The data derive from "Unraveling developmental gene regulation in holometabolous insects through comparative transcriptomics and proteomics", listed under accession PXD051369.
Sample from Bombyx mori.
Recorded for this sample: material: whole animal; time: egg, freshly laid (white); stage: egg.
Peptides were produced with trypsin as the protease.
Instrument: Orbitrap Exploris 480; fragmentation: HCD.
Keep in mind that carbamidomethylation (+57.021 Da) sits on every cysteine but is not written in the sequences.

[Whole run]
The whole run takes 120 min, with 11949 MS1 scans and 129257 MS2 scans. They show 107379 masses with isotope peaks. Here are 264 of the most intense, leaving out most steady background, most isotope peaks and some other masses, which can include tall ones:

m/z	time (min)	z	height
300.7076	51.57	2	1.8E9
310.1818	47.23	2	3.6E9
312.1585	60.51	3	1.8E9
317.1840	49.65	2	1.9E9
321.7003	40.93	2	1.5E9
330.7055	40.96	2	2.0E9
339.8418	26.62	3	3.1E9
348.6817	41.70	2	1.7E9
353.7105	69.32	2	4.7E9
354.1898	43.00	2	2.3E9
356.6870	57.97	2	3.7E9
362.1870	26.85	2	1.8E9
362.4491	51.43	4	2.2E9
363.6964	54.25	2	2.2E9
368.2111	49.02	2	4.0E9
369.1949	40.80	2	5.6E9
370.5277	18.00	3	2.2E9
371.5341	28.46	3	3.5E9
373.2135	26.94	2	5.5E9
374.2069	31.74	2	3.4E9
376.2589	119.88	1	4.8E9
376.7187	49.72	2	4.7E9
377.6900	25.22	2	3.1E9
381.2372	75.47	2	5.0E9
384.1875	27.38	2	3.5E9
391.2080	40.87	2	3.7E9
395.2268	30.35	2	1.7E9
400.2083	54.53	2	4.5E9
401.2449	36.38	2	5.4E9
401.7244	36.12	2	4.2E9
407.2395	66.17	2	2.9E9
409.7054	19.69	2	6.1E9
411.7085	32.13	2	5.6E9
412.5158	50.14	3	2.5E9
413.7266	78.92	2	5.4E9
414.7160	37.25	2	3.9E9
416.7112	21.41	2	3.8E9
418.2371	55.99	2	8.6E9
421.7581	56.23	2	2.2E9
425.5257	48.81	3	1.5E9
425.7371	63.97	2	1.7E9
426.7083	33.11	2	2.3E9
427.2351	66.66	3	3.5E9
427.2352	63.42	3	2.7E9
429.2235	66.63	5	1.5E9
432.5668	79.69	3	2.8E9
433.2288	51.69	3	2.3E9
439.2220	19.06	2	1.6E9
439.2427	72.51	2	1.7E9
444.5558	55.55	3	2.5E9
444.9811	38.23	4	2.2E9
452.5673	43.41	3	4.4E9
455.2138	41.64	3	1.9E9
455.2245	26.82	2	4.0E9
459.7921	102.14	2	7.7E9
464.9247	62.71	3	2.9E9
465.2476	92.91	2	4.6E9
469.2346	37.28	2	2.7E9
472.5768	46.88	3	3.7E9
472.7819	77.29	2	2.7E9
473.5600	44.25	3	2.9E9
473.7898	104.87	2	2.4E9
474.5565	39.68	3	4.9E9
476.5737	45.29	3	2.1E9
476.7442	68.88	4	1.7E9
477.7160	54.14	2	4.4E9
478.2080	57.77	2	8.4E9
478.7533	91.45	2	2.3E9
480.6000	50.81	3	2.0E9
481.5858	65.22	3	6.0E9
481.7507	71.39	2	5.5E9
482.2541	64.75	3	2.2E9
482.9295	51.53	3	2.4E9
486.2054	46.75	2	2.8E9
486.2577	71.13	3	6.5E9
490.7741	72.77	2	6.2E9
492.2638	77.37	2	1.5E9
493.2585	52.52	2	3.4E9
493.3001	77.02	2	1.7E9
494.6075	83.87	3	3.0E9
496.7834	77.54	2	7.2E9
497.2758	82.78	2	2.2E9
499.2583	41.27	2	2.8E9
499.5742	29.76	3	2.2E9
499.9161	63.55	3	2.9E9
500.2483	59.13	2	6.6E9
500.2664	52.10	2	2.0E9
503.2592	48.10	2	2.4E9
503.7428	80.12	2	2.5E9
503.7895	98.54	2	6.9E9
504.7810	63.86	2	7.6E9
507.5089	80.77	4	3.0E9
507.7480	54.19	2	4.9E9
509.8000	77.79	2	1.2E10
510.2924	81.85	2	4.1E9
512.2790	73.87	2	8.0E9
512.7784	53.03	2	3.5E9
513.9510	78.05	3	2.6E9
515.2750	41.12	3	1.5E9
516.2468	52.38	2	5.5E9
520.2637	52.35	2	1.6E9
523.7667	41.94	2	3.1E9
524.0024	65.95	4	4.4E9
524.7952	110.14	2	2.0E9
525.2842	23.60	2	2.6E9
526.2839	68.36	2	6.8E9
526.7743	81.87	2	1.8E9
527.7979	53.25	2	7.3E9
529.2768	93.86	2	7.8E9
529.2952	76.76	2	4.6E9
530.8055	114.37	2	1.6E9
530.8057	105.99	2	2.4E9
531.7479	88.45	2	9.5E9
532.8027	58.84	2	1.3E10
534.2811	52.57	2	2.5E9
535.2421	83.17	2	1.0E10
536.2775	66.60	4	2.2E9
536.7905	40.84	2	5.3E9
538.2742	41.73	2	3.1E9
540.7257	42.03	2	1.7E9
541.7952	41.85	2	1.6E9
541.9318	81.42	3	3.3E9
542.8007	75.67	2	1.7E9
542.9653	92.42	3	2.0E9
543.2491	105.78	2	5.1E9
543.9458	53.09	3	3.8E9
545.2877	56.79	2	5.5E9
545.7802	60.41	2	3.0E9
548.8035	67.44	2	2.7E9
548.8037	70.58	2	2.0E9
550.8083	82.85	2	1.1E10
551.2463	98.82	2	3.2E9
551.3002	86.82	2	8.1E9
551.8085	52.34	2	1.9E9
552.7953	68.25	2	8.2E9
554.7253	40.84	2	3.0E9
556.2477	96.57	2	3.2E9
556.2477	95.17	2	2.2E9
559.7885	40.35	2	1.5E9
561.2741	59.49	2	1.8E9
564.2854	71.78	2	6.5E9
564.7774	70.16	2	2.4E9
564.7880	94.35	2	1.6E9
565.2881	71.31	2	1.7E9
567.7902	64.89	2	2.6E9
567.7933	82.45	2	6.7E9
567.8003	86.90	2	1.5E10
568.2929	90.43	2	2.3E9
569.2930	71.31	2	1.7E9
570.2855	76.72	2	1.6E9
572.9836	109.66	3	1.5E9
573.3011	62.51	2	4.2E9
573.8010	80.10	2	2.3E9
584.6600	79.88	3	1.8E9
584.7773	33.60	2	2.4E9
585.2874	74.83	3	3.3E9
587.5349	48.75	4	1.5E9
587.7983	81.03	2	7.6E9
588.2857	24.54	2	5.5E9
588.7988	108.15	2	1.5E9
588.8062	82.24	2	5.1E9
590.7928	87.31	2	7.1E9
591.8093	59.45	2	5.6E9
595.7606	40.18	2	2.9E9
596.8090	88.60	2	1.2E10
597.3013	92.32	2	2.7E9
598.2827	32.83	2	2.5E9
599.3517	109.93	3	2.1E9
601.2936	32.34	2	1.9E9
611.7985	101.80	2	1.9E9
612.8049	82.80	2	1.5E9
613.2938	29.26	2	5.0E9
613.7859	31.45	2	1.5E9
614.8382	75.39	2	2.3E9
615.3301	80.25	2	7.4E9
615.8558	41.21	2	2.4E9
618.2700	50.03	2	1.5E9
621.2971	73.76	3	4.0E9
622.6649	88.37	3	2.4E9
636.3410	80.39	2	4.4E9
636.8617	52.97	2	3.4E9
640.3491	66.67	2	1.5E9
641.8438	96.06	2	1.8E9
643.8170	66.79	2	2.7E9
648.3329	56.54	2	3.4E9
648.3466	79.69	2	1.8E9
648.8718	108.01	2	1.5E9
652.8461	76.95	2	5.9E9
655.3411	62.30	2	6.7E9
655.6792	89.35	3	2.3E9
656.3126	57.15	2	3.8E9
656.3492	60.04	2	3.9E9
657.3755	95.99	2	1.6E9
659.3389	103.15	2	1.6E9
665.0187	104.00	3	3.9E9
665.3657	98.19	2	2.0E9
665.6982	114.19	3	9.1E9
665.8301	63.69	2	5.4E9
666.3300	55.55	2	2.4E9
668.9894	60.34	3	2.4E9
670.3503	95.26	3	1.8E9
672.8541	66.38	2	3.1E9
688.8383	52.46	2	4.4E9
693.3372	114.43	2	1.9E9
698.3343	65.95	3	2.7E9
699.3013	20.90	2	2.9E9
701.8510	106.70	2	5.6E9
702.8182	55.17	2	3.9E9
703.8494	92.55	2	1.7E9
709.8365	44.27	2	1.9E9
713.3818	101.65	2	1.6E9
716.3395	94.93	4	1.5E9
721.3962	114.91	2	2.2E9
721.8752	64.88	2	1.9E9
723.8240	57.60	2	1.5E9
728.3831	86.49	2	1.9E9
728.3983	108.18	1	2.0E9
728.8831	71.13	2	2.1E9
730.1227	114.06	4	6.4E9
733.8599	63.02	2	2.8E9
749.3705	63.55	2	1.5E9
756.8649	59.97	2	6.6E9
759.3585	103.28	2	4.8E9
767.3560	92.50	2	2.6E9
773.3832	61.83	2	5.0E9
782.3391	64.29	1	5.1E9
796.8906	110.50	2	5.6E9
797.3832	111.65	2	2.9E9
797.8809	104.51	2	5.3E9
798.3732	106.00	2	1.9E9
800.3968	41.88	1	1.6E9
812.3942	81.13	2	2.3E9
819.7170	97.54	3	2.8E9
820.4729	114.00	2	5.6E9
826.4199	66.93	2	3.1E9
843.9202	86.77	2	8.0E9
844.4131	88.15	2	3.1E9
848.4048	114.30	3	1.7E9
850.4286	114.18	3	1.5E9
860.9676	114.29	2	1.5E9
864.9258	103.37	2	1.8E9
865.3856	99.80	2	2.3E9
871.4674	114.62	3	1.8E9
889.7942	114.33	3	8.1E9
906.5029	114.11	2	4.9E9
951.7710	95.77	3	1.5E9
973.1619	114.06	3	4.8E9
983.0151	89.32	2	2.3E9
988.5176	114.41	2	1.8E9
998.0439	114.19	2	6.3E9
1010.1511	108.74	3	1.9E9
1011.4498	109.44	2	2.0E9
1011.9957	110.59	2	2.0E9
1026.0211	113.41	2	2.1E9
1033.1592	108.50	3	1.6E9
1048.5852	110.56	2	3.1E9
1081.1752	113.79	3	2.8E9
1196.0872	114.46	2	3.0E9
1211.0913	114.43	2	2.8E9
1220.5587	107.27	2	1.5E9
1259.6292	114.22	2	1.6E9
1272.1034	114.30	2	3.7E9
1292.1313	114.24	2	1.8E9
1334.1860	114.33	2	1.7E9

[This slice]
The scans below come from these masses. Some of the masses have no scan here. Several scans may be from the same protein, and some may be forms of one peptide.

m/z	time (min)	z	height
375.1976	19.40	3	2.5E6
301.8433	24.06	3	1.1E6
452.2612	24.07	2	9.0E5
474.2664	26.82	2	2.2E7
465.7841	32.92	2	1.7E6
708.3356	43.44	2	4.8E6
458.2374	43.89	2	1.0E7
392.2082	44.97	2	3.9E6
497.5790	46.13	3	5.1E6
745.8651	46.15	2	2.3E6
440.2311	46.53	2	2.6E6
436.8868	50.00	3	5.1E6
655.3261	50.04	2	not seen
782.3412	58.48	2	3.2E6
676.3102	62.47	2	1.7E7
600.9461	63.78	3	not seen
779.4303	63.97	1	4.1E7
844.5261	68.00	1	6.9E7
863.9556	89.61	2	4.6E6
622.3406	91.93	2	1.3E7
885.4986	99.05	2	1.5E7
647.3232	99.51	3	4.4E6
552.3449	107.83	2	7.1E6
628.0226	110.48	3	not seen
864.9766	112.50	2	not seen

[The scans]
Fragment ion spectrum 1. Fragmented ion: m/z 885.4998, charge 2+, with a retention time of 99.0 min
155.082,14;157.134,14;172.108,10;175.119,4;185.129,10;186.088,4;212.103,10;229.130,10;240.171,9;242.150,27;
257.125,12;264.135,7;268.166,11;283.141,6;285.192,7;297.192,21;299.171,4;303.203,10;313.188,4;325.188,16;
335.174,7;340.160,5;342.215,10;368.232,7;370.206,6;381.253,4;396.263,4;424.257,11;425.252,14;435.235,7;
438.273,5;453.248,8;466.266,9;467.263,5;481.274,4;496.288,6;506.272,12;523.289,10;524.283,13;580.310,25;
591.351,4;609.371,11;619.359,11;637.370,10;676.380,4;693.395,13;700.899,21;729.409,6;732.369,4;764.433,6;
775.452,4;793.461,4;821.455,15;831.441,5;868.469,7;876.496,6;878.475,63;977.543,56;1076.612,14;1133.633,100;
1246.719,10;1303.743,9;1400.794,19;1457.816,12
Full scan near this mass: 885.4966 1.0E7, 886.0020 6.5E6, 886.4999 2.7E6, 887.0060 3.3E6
Assignments: y3 +GVK 303.20; y4 +Y 466.27; y5 +G 523.29; y6 +G 580.31; y7 +L 693.40; y8 +A 764.43; y9 +G 821.46; y10 +G 878.48; y11 +V 977.54; y12 +V 1076.61; y13 +G 1133.63; y14 +I 1246.72; y15 +G 1303.74; y16 +P 1400.79; y16²⁺ 700.90; y17 +G 1457.82; y17²⁺ 729.41; b2 +AL 185.13; b3 +G 242.15; b4 +A 313.19; b5 +G 370.21; b6 +P 467.26; b7 +G 524.28; b8 +I 637.37; b10 +GV 793.46; y3-H2O 285.19; b7-H2O 506.27; b8-H2O 619.36; b9-H2O 676.38; b10-H2O 775.45; a2 157.13; a5 342.22; a7 496.29; a8 609.37; p-H2O²⁺ 876.50; internal-GP 155.08; internal-GAG 186.09; internal-GPG 212.10; internal-PGI 268.17; internal-GAGP 283.14; internal-LGAG 299.17; internal-GPGI 325.19; internal-PGIGV 424.26
Assignment: ALGAGPGIGVVGGALGGYGVK - 0.99

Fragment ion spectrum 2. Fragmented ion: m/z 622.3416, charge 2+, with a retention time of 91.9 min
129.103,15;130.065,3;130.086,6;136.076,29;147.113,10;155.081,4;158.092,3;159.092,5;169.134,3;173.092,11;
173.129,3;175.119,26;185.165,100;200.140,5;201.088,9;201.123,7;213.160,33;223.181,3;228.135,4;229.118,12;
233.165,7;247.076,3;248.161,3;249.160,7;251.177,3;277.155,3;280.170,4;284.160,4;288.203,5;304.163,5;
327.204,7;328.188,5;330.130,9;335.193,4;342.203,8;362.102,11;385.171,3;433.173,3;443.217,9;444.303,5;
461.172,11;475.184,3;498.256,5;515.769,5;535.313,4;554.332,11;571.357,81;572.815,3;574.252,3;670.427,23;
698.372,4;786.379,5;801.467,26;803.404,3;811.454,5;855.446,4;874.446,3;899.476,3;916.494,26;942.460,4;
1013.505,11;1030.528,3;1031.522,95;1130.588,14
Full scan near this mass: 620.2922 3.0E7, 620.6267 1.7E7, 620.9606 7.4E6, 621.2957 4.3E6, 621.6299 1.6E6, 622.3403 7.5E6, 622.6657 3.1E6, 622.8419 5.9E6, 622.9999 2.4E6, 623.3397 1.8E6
Assignments: y1 +R 175.12; y2 +L 288.20; y5 +PSV 571.36; y6 +V 670.43; y7 +M 801.47; y8 +D 916.49; y9 +D 1031.52; y10 +V 1130.59; b2 +IV 213.16; b3 +D 328.19; b4 +D 443.22; b5 +M 574.25; y1-NH3 158.09; y5-NH3 554.33; y6-NH3²⁺ 327.20; y8-NH3 899.48; y9-H2O 1013.51; a2 185.17; internal-DM 247.08; internal-VPS 284.16; internal-VDD 330.13; internal-DDM 362.10; internal-VDDM 461.17
Assignment: IVDDMVPSVLR - 0.99

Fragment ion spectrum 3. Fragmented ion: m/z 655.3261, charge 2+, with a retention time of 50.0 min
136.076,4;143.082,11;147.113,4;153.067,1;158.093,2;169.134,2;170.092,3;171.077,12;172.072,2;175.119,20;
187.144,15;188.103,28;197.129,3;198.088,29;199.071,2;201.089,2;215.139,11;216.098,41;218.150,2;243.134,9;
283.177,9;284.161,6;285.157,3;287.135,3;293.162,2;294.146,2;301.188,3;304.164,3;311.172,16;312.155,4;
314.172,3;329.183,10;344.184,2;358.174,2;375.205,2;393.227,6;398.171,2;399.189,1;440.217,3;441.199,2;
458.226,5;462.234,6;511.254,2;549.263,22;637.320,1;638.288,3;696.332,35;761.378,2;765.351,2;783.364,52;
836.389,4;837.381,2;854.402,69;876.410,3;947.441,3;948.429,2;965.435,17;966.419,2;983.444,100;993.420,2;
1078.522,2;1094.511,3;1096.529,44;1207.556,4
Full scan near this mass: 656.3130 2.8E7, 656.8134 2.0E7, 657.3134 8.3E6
Assignments: y1 +R 175.12; y2 +E 304.16; y6 761.38; y7 +D 876.41; y8 +A 947.44; y9 +F 1094.51; b2 +TL 215.14; y1-NH3 158.09; y2-NH3 287.14; b2-H2O 197.13; a2 187.14
Assignment: TLFADAEKEER picked at isotope +1 - 0.75; alternatively none of these - 0.25

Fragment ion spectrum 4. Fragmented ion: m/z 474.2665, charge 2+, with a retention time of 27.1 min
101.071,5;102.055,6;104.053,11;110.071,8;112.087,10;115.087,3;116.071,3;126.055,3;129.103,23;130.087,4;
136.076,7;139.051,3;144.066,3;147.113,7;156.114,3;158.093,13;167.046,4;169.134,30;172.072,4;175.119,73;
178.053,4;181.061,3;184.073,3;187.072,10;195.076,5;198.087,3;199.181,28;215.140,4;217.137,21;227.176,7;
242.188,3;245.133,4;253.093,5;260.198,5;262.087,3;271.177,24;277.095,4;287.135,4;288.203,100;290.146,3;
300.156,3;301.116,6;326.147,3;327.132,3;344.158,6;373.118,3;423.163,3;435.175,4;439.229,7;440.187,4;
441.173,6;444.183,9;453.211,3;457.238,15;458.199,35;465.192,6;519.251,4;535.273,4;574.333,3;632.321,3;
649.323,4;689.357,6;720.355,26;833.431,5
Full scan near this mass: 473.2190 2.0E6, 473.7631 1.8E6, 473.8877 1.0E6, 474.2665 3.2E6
Assignments: y1 +K 147.11; y5 535.27; y7 +AN 720.36; y8 +I 833.43; b2 +II 227.18; y1-H2O 129.10; y1-NH3 130.09; a2 199.18; immonium E 102.06
Assignment: IIANTGTEK picked at isotope +1 - 0.85; alternatively none of these - 0.15

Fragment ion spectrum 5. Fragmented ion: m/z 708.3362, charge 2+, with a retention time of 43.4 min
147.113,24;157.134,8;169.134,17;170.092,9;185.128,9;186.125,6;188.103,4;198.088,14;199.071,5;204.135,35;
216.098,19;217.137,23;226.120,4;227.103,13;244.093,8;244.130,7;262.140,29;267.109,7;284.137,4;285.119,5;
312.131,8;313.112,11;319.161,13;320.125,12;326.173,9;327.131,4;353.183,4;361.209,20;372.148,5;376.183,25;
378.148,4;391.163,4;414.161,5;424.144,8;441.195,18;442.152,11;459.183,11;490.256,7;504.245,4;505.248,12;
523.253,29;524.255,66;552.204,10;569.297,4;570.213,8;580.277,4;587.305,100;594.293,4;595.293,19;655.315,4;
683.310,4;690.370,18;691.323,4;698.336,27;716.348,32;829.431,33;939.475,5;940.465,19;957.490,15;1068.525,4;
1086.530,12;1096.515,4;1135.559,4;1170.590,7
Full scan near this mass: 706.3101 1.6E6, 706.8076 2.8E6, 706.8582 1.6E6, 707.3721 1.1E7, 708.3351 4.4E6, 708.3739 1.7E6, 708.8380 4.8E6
Assignments: y1 +K 147.11; y2 +D 262.14; y3 +V 361.21; y4 +E 490.26; y5 +P 587.31; y6 +E 716.35; y7 +I 829.43; y8 +Q 957.49; y9 +E 1086.53; b3 +GGT 216.10; b5 +NE 459.18; y2-H2O 244.13; y5-H2O 569.30; y6-H2O 698.34; y8-H2O 939.48; y8-NH3 940.47; y9-H2O 1068.53; b3-H2O 198.09; b4-H2O 312.13; b4-NH3 313.11; b6-NH3 570.21; a3 188.10; internal-EP 227.10; internal-NE 244.09; internal-PEV 326.17; internal-PEVD 441.20
Assignment: GGTNEQIEPEVDK - 0.99

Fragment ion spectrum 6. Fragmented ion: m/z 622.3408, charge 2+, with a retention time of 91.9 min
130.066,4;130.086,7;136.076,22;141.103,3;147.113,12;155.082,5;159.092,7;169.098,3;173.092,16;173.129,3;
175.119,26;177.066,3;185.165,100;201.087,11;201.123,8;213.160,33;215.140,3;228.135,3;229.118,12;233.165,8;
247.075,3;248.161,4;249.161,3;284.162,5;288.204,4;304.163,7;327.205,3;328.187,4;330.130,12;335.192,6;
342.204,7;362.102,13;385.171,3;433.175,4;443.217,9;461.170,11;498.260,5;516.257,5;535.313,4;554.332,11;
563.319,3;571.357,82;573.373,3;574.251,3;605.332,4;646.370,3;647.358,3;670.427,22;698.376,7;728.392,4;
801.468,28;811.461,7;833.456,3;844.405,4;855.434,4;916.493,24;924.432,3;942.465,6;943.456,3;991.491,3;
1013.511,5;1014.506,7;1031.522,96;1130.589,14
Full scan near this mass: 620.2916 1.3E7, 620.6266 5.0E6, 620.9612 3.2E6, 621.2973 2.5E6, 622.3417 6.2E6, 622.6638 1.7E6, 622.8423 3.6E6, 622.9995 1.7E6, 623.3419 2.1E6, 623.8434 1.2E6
The same precursor as scan 2 and at about the same time. Shared peaks include that scan's y1, y2, y5, y6, y7, y8, y9 and y10.
Assignments: y1 +R 175.12; y2 +L 288.20; y5 +PSV 571.36; y6 +V 670.43; y7 +M 801.47; y8 +D 916.49; y9 +D 1031.52; y10 +V 1130.59; b2 +IV 213.16; b3 +D 328.19; b4 +D 443.22; b5 +M 574.25; y5-NH3 554.33; y6-NH3²⁺ 327.21; y9-H2O 1013.51; a2 185.17; internal-DM 247.08; internal-VPS 284.16; internal-VDD 330.13; internal-DDM 362.10; internal-VDDM 461.17
Assignment: IVDDMVPSVLR - 0.99

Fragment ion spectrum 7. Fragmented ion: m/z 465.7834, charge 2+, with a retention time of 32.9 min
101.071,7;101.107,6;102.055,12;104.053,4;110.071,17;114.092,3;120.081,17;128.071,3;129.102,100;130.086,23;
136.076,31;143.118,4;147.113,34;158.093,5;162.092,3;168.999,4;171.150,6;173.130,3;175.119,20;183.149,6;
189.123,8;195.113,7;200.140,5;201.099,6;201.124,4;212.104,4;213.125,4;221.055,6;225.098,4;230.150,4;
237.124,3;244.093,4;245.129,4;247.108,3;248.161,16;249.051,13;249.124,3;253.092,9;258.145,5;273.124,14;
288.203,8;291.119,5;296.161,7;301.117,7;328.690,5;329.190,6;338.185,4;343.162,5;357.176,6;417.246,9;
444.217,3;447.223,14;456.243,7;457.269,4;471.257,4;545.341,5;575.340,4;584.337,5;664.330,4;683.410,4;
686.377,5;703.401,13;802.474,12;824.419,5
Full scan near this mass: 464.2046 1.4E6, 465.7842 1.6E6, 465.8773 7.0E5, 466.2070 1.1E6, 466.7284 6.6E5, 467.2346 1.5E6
Assignments: y1 +K 147.11; y2 +T 248.16; y5 +DLV 575.34; y6 +Q 703.40; y7 +V 802.47; b4 471.26; b5 +L 584.34; b6 +V 683.41; y1-H2O 129.10; y1-NH3 130.09; y2-H2O 230.15; y6-NH3 686.38; a1 101.11; p-NH3²⁺ 457.27; internal-VQD 343.16; internal-QDL 357.18; internal-VQDL 456.24; immonium Q 101.07
Assignment: KVQDLVTK - 0.99

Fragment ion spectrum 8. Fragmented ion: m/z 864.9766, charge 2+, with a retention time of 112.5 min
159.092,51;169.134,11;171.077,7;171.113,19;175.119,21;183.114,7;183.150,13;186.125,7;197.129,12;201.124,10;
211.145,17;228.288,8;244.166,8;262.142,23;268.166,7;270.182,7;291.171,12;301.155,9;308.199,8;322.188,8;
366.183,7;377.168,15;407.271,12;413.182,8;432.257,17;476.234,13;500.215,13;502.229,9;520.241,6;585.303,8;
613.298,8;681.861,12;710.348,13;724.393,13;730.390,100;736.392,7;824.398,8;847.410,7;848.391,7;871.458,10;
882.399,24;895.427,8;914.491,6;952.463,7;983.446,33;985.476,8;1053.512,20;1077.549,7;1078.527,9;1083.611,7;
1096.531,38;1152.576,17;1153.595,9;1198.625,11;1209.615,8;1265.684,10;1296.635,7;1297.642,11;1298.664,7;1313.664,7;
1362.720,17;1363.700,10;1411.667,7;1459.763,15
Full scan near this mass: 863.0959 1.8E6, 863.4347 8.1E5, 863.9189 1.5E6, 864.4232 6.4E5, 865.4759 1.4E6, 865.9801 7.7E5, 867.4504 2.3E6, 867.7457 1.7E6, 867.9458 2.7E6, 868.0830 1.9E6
Assignments: y2 +DK 262.14; y3 +D 377.17; y4 +V 476.23; y6 +FI 736.39; y8 +TD 952.46; y9 +T 1053.51; y10 +V 1152.58; y12 +PL 1362.72; y12²⁺ 681.86; y13 +P 1459.76; y13²⁺ 730.39; b2 +GL 171.11; b3 +V 270.18; internal-PPL 308.20
Assignment: GLVPPLVTTDFIVDDK - 0.99

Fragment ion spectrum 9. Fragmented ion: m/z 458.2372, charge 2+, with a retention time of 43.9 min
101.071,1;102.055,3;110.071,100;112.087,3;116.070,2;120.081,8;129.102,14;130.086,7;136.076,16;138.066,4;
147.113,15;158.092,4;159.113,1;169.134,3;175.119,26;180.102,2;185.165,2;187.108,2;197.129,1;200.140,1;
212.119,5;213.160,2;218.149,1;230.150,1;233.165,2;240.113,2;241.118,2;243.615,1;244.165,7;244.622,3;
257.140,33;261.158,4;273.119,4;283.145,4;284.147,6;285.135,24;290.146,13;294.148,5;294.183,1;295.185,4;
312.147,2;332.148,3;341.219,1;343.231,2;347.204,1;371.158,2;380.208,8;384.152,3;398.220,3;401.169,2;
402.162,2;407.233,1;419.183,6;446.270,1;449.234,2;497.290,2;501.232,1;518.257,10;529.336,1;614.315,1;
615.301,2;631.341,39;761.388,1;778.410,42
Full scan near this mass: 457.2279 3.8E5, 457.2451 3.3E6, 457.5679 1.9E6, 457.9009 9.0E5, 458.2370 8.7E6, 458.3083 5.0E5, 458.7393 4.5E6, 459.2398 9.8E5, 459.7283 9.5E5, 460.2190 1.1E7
Assignments: y1 +R 175.12; y2 +D 290.15; y4 +VE 518.26; y5 +L 631.34; y6 +F 778.41; b2 +HF 285.14; b3 +L 398.22; b4 +V 497.29; y1-NH3 158.09; y2-NH3 273.12; y3-NH3 402.16; y4-NH3 501.23; y5-NH3 614.32; y6-NH3 761.39; b3-H2O 380.21; a2 257.14; p-H2O²⁺ 449.23; internal-LV-CO 185.17; internal-LV 213.16; internal-FL-CO 233.17; internal-FL 261.16; immonium E 102.06; immonium H 110.07; immonium R-NH3 112.09; immonium F 120.08
Assignment: HFLVEDR - 0.99

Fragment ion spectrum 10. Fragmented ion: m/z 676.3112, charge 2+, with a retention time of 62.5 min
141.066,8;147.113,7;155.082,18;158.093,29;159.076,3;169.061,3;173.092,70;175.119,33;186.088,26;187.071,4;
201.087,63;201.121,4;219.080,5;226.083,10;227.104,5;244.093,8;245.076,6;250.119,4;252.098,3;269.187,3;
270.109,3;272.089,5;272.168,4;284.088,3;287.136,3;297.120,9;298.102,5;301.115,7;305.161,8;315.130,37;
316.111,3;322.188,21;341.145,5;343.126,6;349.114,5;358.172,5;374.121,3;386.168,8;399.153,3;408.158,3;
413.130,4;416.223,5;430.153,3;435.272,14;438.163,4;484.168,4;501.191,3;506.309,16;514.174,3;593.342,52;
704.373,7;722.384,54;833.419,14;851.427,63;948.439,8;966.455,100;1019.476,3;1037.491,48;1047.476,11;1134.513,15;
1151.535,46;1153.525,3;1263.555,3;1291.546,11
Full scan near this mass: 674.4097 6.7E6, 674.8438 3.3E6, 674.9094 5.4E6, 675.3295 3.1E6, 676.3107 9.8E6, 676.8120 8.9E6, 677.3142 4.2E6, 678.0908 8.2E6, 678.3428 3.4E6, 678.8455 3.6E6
Assignments: y1 +R 175.12; y2 +F 322.19; y3 +L 435.27; y4 +A 506.31; y5 +S 593.34; y6 +E 722.38; y7 +E 851.43; y8 +D 966.46; y9 +A 1037.49; y10 +N 1151.54; b2 +AE 201.09; b3 +N 315.13; b4 +A 386.17; b5 +D 501.19; y1-NH3 158.09; y2-NH3 305.16; y6-H2O 704.37; y7-H2O 833.42; y8-H2O 948.44; y9-H2O 1019.48; y10-NH3 1134.51; y11-NH3 1263.56; b3-H2O 297.12; b3-NH3 298.10; b5-NH3 484.17; a2 173.09; a3 287.14; a4 358.17; internal-SA-H2O 141.07; internal-SA 159.08; internal-NA 186.09; internal-AD 187.07; internal-EN-H2O 226.08; internal-EN 244.09; internal-DE 245.08; internal-NAD 301.12; internal-DEE 374.12
Assignment: AENADEESALFR - 0.99

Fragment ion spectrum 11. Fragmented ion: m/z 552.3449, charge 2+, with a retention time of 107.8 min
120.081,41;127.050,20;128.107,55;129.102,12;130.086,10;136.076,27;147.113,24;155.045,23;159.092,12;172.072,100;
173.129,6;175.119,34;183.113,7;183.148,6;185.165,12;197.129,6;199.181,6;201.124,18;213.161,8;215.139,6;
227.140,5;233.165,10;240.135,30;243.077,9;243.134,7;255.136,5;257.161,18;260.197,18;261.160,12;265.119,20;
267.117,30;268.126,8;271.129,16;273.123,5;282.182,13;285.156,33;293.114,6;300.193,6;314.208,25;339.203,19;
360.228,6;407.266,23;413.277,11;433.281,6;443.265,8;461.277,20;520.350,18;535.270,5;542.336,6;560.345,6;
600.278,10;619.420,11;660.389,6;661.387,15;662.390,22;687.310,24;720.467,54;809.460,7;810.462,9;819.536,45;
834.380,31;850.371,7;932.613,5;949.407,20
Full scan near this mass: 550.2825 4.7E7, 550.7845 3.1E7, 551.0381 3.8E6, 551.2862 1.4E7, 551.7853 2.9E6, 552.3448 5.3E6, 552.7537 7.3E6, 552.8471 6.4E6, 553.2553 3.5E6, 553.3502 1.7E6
Assignments: y1 +K 147.11; y2 +I 260.20; y3 +F 407.27; y4 +L 520.35; y5 +V 619.42; y6 +T 720.47; y7 +V 819.54; y8 +I 932.61; b2 +GN 172.07; b3 +I 285.16; y1-H2O 129.10; y1-NH3 130.09; b2-NH3 155.05; b3-NH3 268.13; a3 257.16; internal-VTV-H2O 282.18; internal-VTV 300.19; internal-IVT 314.21; internal-VLF 360.23; internal-IVTV 413.28; internal-TVLF 461.28; immonium F 120.08
Assignment: GNIVTVLFIK - 0.99

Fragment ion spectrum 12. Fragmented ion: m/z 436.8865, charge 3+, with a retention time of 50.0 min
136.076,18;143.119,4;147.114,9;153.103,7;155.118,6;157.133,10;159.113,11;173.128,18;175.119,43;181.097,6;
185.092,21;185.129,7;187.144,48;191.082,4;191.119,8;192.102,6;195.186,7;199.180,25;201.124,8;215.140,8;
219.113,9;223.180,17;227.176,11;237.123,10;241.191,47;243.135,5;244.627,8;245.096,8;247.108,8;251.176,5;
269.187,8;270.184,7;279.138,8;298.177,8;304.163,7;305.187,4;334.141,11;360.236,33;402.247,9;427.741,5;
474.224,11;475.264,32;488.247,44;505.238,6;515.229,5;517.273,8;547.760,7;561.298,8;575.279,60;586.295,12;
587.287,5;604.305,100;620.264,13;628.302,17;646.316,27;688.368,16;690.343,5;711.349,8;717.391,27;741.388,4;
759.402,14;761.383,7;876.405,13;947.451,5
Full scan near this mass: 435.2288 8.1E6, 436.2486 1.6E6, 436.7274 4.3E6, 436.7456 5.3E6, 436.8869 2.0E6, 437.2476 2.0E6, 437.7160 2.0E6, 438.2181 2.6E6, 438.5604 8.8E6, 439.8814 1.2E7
Assignments: y1 +R 175.12; y2 +E 304.16; y4 +KE 561.30; y5 +E 690.34; y6 +A 761.38; y7 +D 876.41; y8 +A 947.45; y8²⁺ 474.22; y9²⁺ +F 547.76; y10²⁺ +L 604.31; b2 +TL 215.14; a2 187.14; internal-FAD 334.14
Assignment: TLFADAEKEER - 0.99

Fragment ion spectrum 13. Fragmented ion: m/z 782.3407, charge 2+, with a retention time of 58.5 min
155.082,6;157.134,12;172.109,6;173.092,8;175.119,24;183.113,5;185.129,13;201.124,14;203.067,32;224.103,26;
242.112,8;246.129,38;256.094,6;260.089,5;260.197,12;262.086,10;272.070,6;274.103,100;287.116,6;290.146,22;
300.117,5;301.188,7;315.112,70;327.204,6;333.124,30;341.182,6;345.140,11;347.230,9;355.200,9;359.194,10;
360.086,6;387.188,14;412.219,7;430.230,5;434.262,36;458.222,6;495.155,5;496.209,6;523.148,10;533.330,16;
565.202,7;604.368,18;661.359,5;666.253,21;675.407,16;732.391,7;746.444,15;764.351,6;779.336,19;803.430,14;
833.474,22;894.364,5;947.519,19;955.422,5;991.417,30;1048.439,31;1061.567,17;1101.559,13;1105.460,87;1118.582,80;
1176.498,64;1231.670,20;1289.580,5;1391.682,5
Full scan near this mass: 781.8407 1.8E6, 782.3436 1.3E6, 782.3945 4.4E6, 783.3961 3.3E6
Assignments: y1 +R 175.12; y2 +D 290.15; y4 +CD 565.20; y5 +T 666.25; y6 +I 779.34; y7 +D 894.36; y8 +P 991.42; y8²⁺ 496.21; y9 +G 1048.44; y10 +G 1105.46; y11 +A 1176.50; y12 +L 1289.58; b2 +SD 203.07; b3 +A 274.10; b4 +L 387.19; b5 +A 458.22; b3-H2O 256.09; a4 359.19; a5 430.23; internal-GP 155.08; internal-AL-CO 157.13; internal-AL 185.13; internal-TC 262.09
Assignment: SDALAGGPDITCDDR picked at isotope +1 - 0.99

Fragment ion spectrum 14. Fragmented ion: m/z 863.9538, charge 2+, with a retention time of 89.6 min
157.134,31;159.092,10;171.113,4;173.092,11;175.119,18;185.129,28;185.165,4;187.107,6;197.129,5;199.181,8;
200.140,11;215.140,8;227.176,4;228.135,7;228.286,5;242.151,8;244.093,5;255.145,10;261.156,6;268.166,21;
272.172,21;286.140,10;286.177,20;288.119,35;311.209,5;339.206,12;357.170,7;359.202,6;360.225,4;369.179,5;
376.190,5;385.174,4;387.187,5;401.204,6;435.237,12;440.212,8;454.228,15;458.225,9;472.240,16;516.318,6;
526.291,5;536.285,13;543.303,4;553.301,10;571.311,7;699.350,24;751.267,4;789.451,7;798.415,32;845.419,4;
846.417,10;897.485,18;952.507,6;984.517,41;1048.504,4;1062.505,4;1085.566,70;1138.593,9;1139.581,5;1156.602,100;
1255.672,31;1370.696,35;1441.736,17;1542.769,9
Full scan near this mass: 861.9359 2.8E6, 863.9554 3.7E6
Assignments: y1 +R 175.12; y2 +P 272.17; y3 +Y 435.24; y4 +T 536.29; y5 +Y 699.35; y6 +V 798.42; y7 +V 897.49; y8 +S 984.52; y9 +T 1085.57; y10 +A 1156.60; y11 +V 1255.67; y12 +D 1370.70; y13 +A 1441.74; b2 +AL 185.13; b3 +T 286.18; b5 +AD 472.24; b6 +V 571.31; y2-NH3 255.15; y10-H2O 1138.59; y10-NH3 1139.58; b3-H2O 268.17; b4-H2O 339.21; b5-H2O 454.23; b6-H2O 553.30; a2 157.13; internal-VA 171.11; internal-TA 173.09; internal-SV 187.11; internal-LT-H2O 197.13; internal-LT 215.14; internal-ADV 286.14; internal-TAD 288.12; internal-TADV 387.19; internal-LTAD 401.20
Assignment: ALTADVATSVVYTYPR - 0.99

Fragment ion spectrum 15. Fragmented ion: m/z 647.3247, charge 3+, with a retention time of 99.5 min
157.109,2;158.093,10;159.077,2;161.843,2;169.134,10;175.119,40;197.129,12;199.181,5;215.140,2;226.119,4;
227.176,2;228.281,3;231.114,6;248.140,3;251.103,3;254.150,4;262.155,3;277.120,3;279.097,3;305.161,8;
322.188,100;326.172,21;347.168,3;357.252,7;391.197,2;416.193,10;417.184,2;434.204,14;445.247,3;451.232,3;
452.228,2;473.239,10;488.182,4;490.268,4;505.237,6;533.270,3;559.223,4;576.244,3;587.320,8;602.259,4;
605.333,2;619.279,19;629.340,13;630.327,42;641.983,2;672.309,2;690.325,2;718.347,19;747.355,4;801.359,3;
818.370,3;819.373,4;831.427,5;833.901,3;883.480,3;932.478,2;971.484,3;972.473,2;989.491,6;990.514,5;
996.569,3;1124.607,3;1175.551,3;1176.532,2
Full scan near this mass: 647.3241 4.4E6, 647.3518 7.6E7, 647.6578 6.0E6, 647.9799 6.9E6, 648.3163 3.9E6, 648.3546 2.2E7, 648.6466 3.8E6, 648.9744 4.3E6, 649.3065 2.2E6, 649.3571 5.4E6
Assignments: y1 +R 175.12; y3 +YN 452.23; y5 +TH 690.33; y6 +G 747.36; y8 +EI 989.49; y10 +GE 1175.55; y12²⁺ +FL 718.35; b2 +LL 227.18; y1-H2O 157.11; y1-NH3 158.09; y5-H2O 672.31; y8-H2O 971.48; y8-NH3 972.47; a2 199.18
Assignment: LLDYFLGEEIGTHYNR - 0.99

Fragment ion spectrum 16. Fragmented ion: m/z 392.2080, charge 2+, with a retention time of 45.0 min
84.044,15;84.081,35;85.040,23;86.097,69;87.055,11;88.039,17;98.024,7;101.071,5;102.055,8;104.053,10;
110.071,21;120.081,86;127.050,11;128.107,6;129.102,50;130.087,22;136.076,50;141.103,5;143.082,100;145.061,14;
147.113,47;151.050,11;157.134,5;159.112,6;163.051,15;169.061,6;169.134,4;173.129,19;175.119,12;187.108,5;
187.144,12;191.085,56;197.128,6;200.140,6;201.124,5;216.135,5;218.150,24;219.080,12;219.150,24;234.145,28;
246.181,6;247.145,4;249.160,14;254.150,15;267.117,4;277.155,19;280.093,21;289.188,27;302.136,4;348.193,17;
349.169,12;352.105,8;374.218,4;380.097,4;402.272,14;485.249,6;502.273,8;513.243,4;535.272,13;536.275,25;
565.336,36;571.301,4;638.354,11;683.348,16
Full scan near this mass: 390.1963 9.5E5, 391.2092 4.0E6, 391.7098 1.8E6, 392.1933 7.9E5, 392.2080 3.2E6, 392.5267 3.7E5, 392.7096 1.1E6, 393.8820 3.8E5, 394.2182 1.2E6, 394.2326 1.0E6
Assignments: y1 +K 147.11; y2 +A 218.15; y3 +A 289.19; y4 +L 402.27; y5 +Y 565.34; b2 +SM 219.08; y1-H2O 129.10; y1-NH3 130.09; y2-H2O 200.14; y2-NH3 201.12; a2 191.09; internal-YLA 348.19; immonium K-NH3 84.08; immonium L/I 86.10; immonium M 104.05; immonium Y 136.08
Assignment: SMYLAAK - 0.99

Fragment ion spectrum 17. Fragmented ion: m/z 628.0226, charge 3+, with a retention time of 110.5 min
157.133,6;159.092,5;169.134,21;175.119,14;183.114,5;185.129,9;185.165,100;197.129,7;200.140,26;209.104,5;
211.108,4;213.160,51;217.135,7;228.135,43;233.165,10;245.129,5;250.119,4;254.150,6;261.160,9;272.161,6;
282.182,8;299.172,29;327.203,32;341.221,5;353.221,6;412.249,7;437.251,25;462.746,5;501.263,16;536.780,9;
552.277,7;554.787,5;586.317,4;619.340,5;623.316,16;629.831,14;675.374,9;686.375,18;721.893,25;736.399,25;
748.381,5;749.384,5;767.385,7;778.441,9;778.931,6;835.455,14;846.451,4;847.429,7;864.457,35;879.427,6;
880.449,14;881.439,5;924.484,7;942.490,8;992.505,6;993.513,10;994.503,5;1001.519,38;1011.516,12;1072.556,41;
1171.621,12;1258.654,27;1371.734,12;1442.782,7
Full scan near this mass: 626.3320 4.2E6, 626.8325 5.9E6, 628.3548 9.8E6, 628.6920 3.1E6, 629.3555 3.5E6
Assignments: y1 +R 175.12; y3 +VY 437.25; y4 +D 552.28; y5 +A 623.32; y6 +L 736.40; y7 +Q 864.46; y8 +H 1001.52; y8²⁺ 501.26; y9 +A 1072.56; y9²⁺ 536.78; y10 +V 1171.62; y10²⁺ 586.32; y11 +S 1258.65; y11²⁺ 629.83; y12 +L 1371.73; y12²⁺ 686.38; y13 +A 1442.78; y13²⁺ 721.89; y14²⁺ +L 778.44; y15²⁺ +N 835.46; b2 +VL 213.16; b3 +N 327.20; y7-H2O 846.45; y7-NH3 847.43; a2 185.17; internal-LA-CO 157.13; internal-LA 185.13; internal-LN-CO 200.14; internal-AH 209.10; internal-LN 228.14; internal-ALS-H2O 254.15; internal-ALS 272.16; internal-NLA 299.17; internal-LNL 341.22
Assignment: VLNLALSVAHQLADVYR - 0.99

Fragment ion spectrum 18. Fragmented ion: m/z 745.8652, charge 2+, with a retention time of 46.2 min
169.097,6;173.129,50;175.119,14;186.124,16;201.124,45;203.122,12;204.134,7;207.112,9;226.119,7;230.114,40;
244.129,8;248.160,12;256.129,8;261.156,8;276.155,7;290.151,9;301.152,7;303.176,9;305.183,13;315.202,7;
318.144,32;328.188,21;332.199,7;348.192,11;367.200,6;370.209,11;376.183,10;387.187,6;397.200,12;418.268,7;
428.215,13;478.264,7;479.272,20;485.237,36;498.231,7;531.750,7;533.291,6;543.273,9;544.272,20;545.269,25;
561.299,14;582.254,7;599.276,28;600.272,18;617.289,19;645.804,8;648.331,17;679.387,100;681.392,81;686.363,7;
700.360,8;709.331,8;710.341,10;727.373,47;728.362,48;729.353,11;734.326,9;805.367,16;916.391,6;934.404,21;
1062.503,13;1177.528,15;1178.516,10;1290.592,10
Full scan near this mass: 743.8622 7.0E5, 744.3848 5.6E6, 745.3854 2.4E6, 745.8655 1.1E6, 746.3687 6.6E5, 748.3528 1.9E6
Assignments: y2 +EK 276.16; y6 734.33; y7 +A 805.37; y8 +E 934.40; y9 +K 1062.50; y9²⁺ 531.75; y10 +D 1177.53; y11 +L 1290.59; y11²⁺ 645.80; b2 +SL 201.12; b6 686.36; y3-H2O 387.19; y8-H2O 916.39; b7-H2O²⁺ 370.21; b11-H2O²⁺ 599.28; a2 173.13
Assignment: SLLDKEAAEEEEK - 0.99

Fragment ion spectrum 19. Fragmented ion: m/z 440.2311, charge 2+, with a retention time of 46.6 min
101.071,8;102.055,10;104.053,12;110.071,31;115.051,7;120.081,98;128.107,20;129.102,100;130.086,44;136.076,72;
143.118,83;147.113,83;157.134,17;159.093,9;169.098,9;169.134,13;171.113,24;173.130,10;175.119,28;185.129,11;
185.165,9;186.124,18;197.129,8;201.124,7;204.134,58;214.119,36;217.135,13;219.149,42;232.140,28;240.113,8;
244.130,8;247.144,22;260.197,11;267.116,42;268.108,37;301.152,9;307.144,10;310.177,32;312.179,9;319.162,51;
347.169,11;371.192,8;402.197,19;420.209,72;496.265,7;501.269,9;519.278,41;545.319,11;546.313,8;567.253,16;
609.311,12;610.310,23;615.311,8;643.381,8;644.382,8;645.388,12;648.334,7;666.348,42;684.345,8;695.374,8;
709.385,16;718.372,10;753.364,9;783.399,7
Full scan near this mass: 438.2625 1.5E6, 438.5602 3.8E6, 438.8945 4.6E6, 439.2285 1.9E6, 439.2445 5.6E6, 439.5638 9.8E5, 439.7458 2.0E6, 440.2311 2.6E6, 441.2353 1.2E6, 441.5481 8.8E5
Assignments: y1 +K 147.11; y2 +G 204.13; y3 +N[+0.9840] 319.16; y4 +T 420.21; y5 +V 519.28; y6 +F 666.35; b2 +GG 115.05; b3 +V 214.12; y1-H2O 129.10; y1-NH3 130.09; y3-H2O 301.15; y4-H2O 402.20; y5-H2O 501.27; y6-H2O 648.33; a3 186.12; immonium F 120.08
Assignment: GGVFVTN[+0.9840]GK - 0.99

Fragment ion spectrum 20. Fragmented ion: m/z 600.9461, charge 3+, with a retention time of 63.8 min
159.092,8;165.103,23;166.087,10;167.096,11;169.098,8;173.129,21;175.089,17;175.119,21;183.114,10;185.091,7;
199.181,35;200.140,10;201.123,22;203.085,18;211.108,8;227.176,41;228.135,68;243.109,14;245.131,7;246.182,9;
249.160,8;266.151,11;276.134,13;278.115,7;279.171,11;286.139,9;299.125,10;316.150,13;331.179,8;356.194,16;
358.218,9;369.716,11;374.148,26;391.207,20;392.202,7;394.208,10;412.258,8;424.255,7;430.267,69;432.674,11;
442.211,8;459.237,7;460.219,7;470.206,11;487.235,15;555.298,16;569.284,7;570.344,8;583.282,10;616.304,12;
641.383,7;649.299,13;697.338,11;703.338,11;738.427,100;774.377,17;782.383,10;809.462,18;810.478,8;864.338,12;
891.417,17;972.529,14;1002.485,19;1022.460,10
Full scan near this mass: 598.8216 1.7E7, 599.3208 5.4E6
Assignments: y1 +R 175.12; y4 +EHQ 569.28; y5 +Q 697.34; y7 +GH 891.42; y8 +M 1022.46; y11²⁺ +GAF 649.30; b2 +FQ 276.13
Assignment: FQDIGAFMGHQEHQR - 0.90

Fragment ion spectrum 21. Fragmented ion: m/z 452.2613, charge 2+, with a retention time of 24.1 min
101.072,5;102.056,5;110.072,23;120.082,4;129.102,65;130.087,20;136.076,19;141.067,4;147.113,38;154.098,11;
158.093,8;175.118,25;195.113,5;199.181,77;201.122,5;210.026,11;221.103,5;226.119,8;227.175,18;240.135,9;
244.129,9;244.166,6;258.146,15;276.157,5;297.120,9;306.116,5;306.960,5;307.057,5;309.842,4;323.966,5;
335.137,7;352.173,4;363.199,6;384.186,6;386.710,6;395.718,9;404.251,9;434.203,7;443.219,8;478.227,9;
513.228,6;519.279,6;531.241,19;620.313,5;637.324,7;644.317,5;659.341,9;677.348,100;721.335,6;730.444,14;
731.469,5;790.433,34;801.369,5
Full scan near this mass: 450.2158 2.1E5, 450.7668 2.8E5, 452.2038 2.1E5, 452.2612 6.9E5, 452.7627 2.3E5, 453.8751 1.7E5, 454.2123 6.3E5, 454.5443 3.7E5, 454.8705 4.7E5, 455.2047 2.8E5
Assignments: y1 +K 147.11; y2 +E 276.16; y3 +K 404.25; y4 +D 519.28; y6 +GT 677.35; y7 +L 790.43; y7²⁺ 395.72; b2 +LL 227.18; y1-H2O 129.10; y1-NH3 130.09; y2-H2O 258.15; y6-H2O 659.34; y7-H2O²⁺ 386.71; a2 199.18; internal-DK 244.13; immonium E 102.06
Assignment: LLGTDKEK - 0.99

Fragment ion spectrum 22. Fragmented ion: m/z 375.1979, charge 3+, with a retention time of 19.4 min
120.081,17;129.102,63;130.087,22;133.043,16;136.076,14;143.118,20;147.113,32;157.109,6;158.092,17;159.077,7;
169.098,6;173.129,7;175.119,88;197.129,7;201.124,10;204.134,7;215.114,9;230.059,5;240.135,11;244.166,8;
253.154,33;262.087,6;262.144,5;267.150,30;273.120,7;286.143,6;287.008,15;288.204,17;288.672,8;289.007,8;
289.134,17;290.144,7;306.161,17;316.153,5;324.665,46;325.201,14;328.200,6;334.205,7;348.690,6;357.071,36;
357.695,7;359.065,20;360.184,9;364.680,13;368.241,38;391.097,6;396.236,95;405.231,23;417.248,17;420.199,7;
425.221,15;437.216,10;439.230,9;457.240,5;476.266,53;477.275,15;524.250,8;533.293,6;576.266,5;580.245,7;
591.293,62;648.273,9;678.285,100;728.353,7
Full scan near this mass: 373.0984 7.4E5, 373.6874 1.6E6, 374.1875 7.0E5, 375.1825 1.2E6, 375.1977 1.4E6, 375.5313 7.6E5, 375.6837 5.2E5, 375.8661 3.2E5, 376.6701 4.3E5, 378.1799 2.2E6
Assignments: y1 +R 175.12; y2 +M 306.16; y3 +V 405.23; y4 +A 476.27; y5 +D 591.29; y6 +H 728.35; y6²⁺ 364.68; b3 +RPA 325.20; b4 +A 396.24; b5 +H 533.29; b5²⁺ 267.15; b6²⁺ +D 324.67; b7²⁺ +A 360.18; y1-H2O 157.11; y1-NH3 158.09; y2-NH3 289.13; b6-NH3²⁺ 316.15; a4 368.24; internal-PA 169.10; internal-PAA 240.14; internal-DAV 286.14
Assignment: RPAAHDAVMR - 0.99

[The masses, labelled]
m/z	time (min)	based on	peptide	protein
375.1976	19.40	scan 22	RPAAHDAVMR	Protein transport protein Sec24C (A0A8R2M7U5)
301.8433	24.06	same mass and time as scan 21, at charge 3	LLGTDKEK	Protein transport protein Sec24C (A0A8R2M7U5)
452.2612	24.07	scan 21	LLGTDKEK	Protein transport protein Sec24C (A0A8R2M7U5)
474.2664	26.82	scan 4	IIANTGTEK picked at isotope +1	Metal transporter CNNM4 (A0A8R1WHP0)
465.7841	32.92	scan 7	KVQDLVTK	Coiled-coil domain-containing protein 51 (A0A8R2GC03)
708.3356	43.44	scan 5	GGTNEQIEPEVDK	Metal transporter CNNM4 (A0A8R1WHP0)
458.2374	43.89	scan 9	HFLVEDR	Protein transport protein Sec24C (A0A8R2M7U5)
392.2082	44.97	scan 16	SMYLAAK	Metal transporter CNNM4 (A0A8R1WHP0)
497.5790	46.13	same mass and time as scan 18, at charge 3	SLLDKEAAEEEEK	Metal transporter CNNM4 (A0A8R1WHP0)
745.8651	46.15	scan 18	SLLDKEAAEEEEK	Metal transporter CNNM4 (A0A8R1WHP0)
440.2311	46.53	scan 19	GGVFVTN[+0.9840]GK	Protein transport protein Sec24C (A0A8R2M7U5)
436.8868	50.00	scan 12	TLFADAEKEER	Coiled-coil domain-containing protein 51 (A0A8R2GC03)
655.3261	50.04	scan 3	TLFADAEKEER picked at isotope +1 (uncertain)	Coiled-coil domain-containing protein 51 (A0A8R2GC03), if the peptide is right
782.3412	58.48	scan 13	SDALAGGPDITCDDR picked at isotope +1	Protein transport protein Sec24C (A0A8R2M7U5)
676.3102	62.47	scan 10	AENADEESALFR	Metal transporter CNNM4 (A0A8R1WHP0)
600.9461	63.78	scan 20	FQDIGAFMGHQEHQR	Metal transporter CNNM4 (A0A8R1WHP0)
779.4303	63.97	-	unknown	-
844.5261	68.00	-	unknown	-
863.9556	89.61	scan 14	ALTADVATSVVYTYPR	Protein transport protein Sec24C (A0A8R2M7U5)
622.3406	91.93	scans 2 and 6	IVDDMVPSVLR	Metal transporter CNNM4 (A0A8R1WHP0)
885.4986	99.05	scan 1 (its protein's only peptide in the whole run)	ALGAGPGIGVVGGALGGYGVK	Uncharacterized protein (A0A8R2M2M9) (rests on one peptide)
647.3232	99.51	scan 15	LLDYFLGEEIGTHYNR	Metal transporter CNNM4 (A0A8R1WHP0)
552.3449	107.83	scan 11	GNIVTVLFIK	Metal transporter CNNM4 (A0A8R1WHP0)
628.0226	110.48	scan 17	VLNLALSVAHQLADVYR	Protein transport protein Sec24C (A0A8R2M7U5)
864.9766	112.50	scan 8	GLVPPLVTTDFIVDDK	Protein transport protein Sec24C (A0A8R2M7U5)

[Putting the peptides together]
- Scans 2, 4, 5, 6, 10, 11, 15, 16, 18 and 20: 9 peptides of Metal transporter CNNM4 (A0A8R1WHP0). These scans cover residues 183-193, 235-246, 324-332, 430-445, 523-532, 638-652, 804-810, 823-835 and 872-884 of its 888 residues.
- Scans 7 and 12: 2 peptides of Coiled-coil domain-containing protein 51 (A0A8R2GC03). These scans cover residues 57-64 and 145-155 of its 363 residues. Scan 3 may belong here too.
- Scans 8, 9, 13, 14, 17, 19, 21 and 22: 8 peptides of Protein transport protein Sec24C (A0A8R2M7U5). These scans cover residues 506-530, 830-837, 912-921, 991-1007, 1081-1095, 1102-1117 and 1231-1237 of its 1260 residues.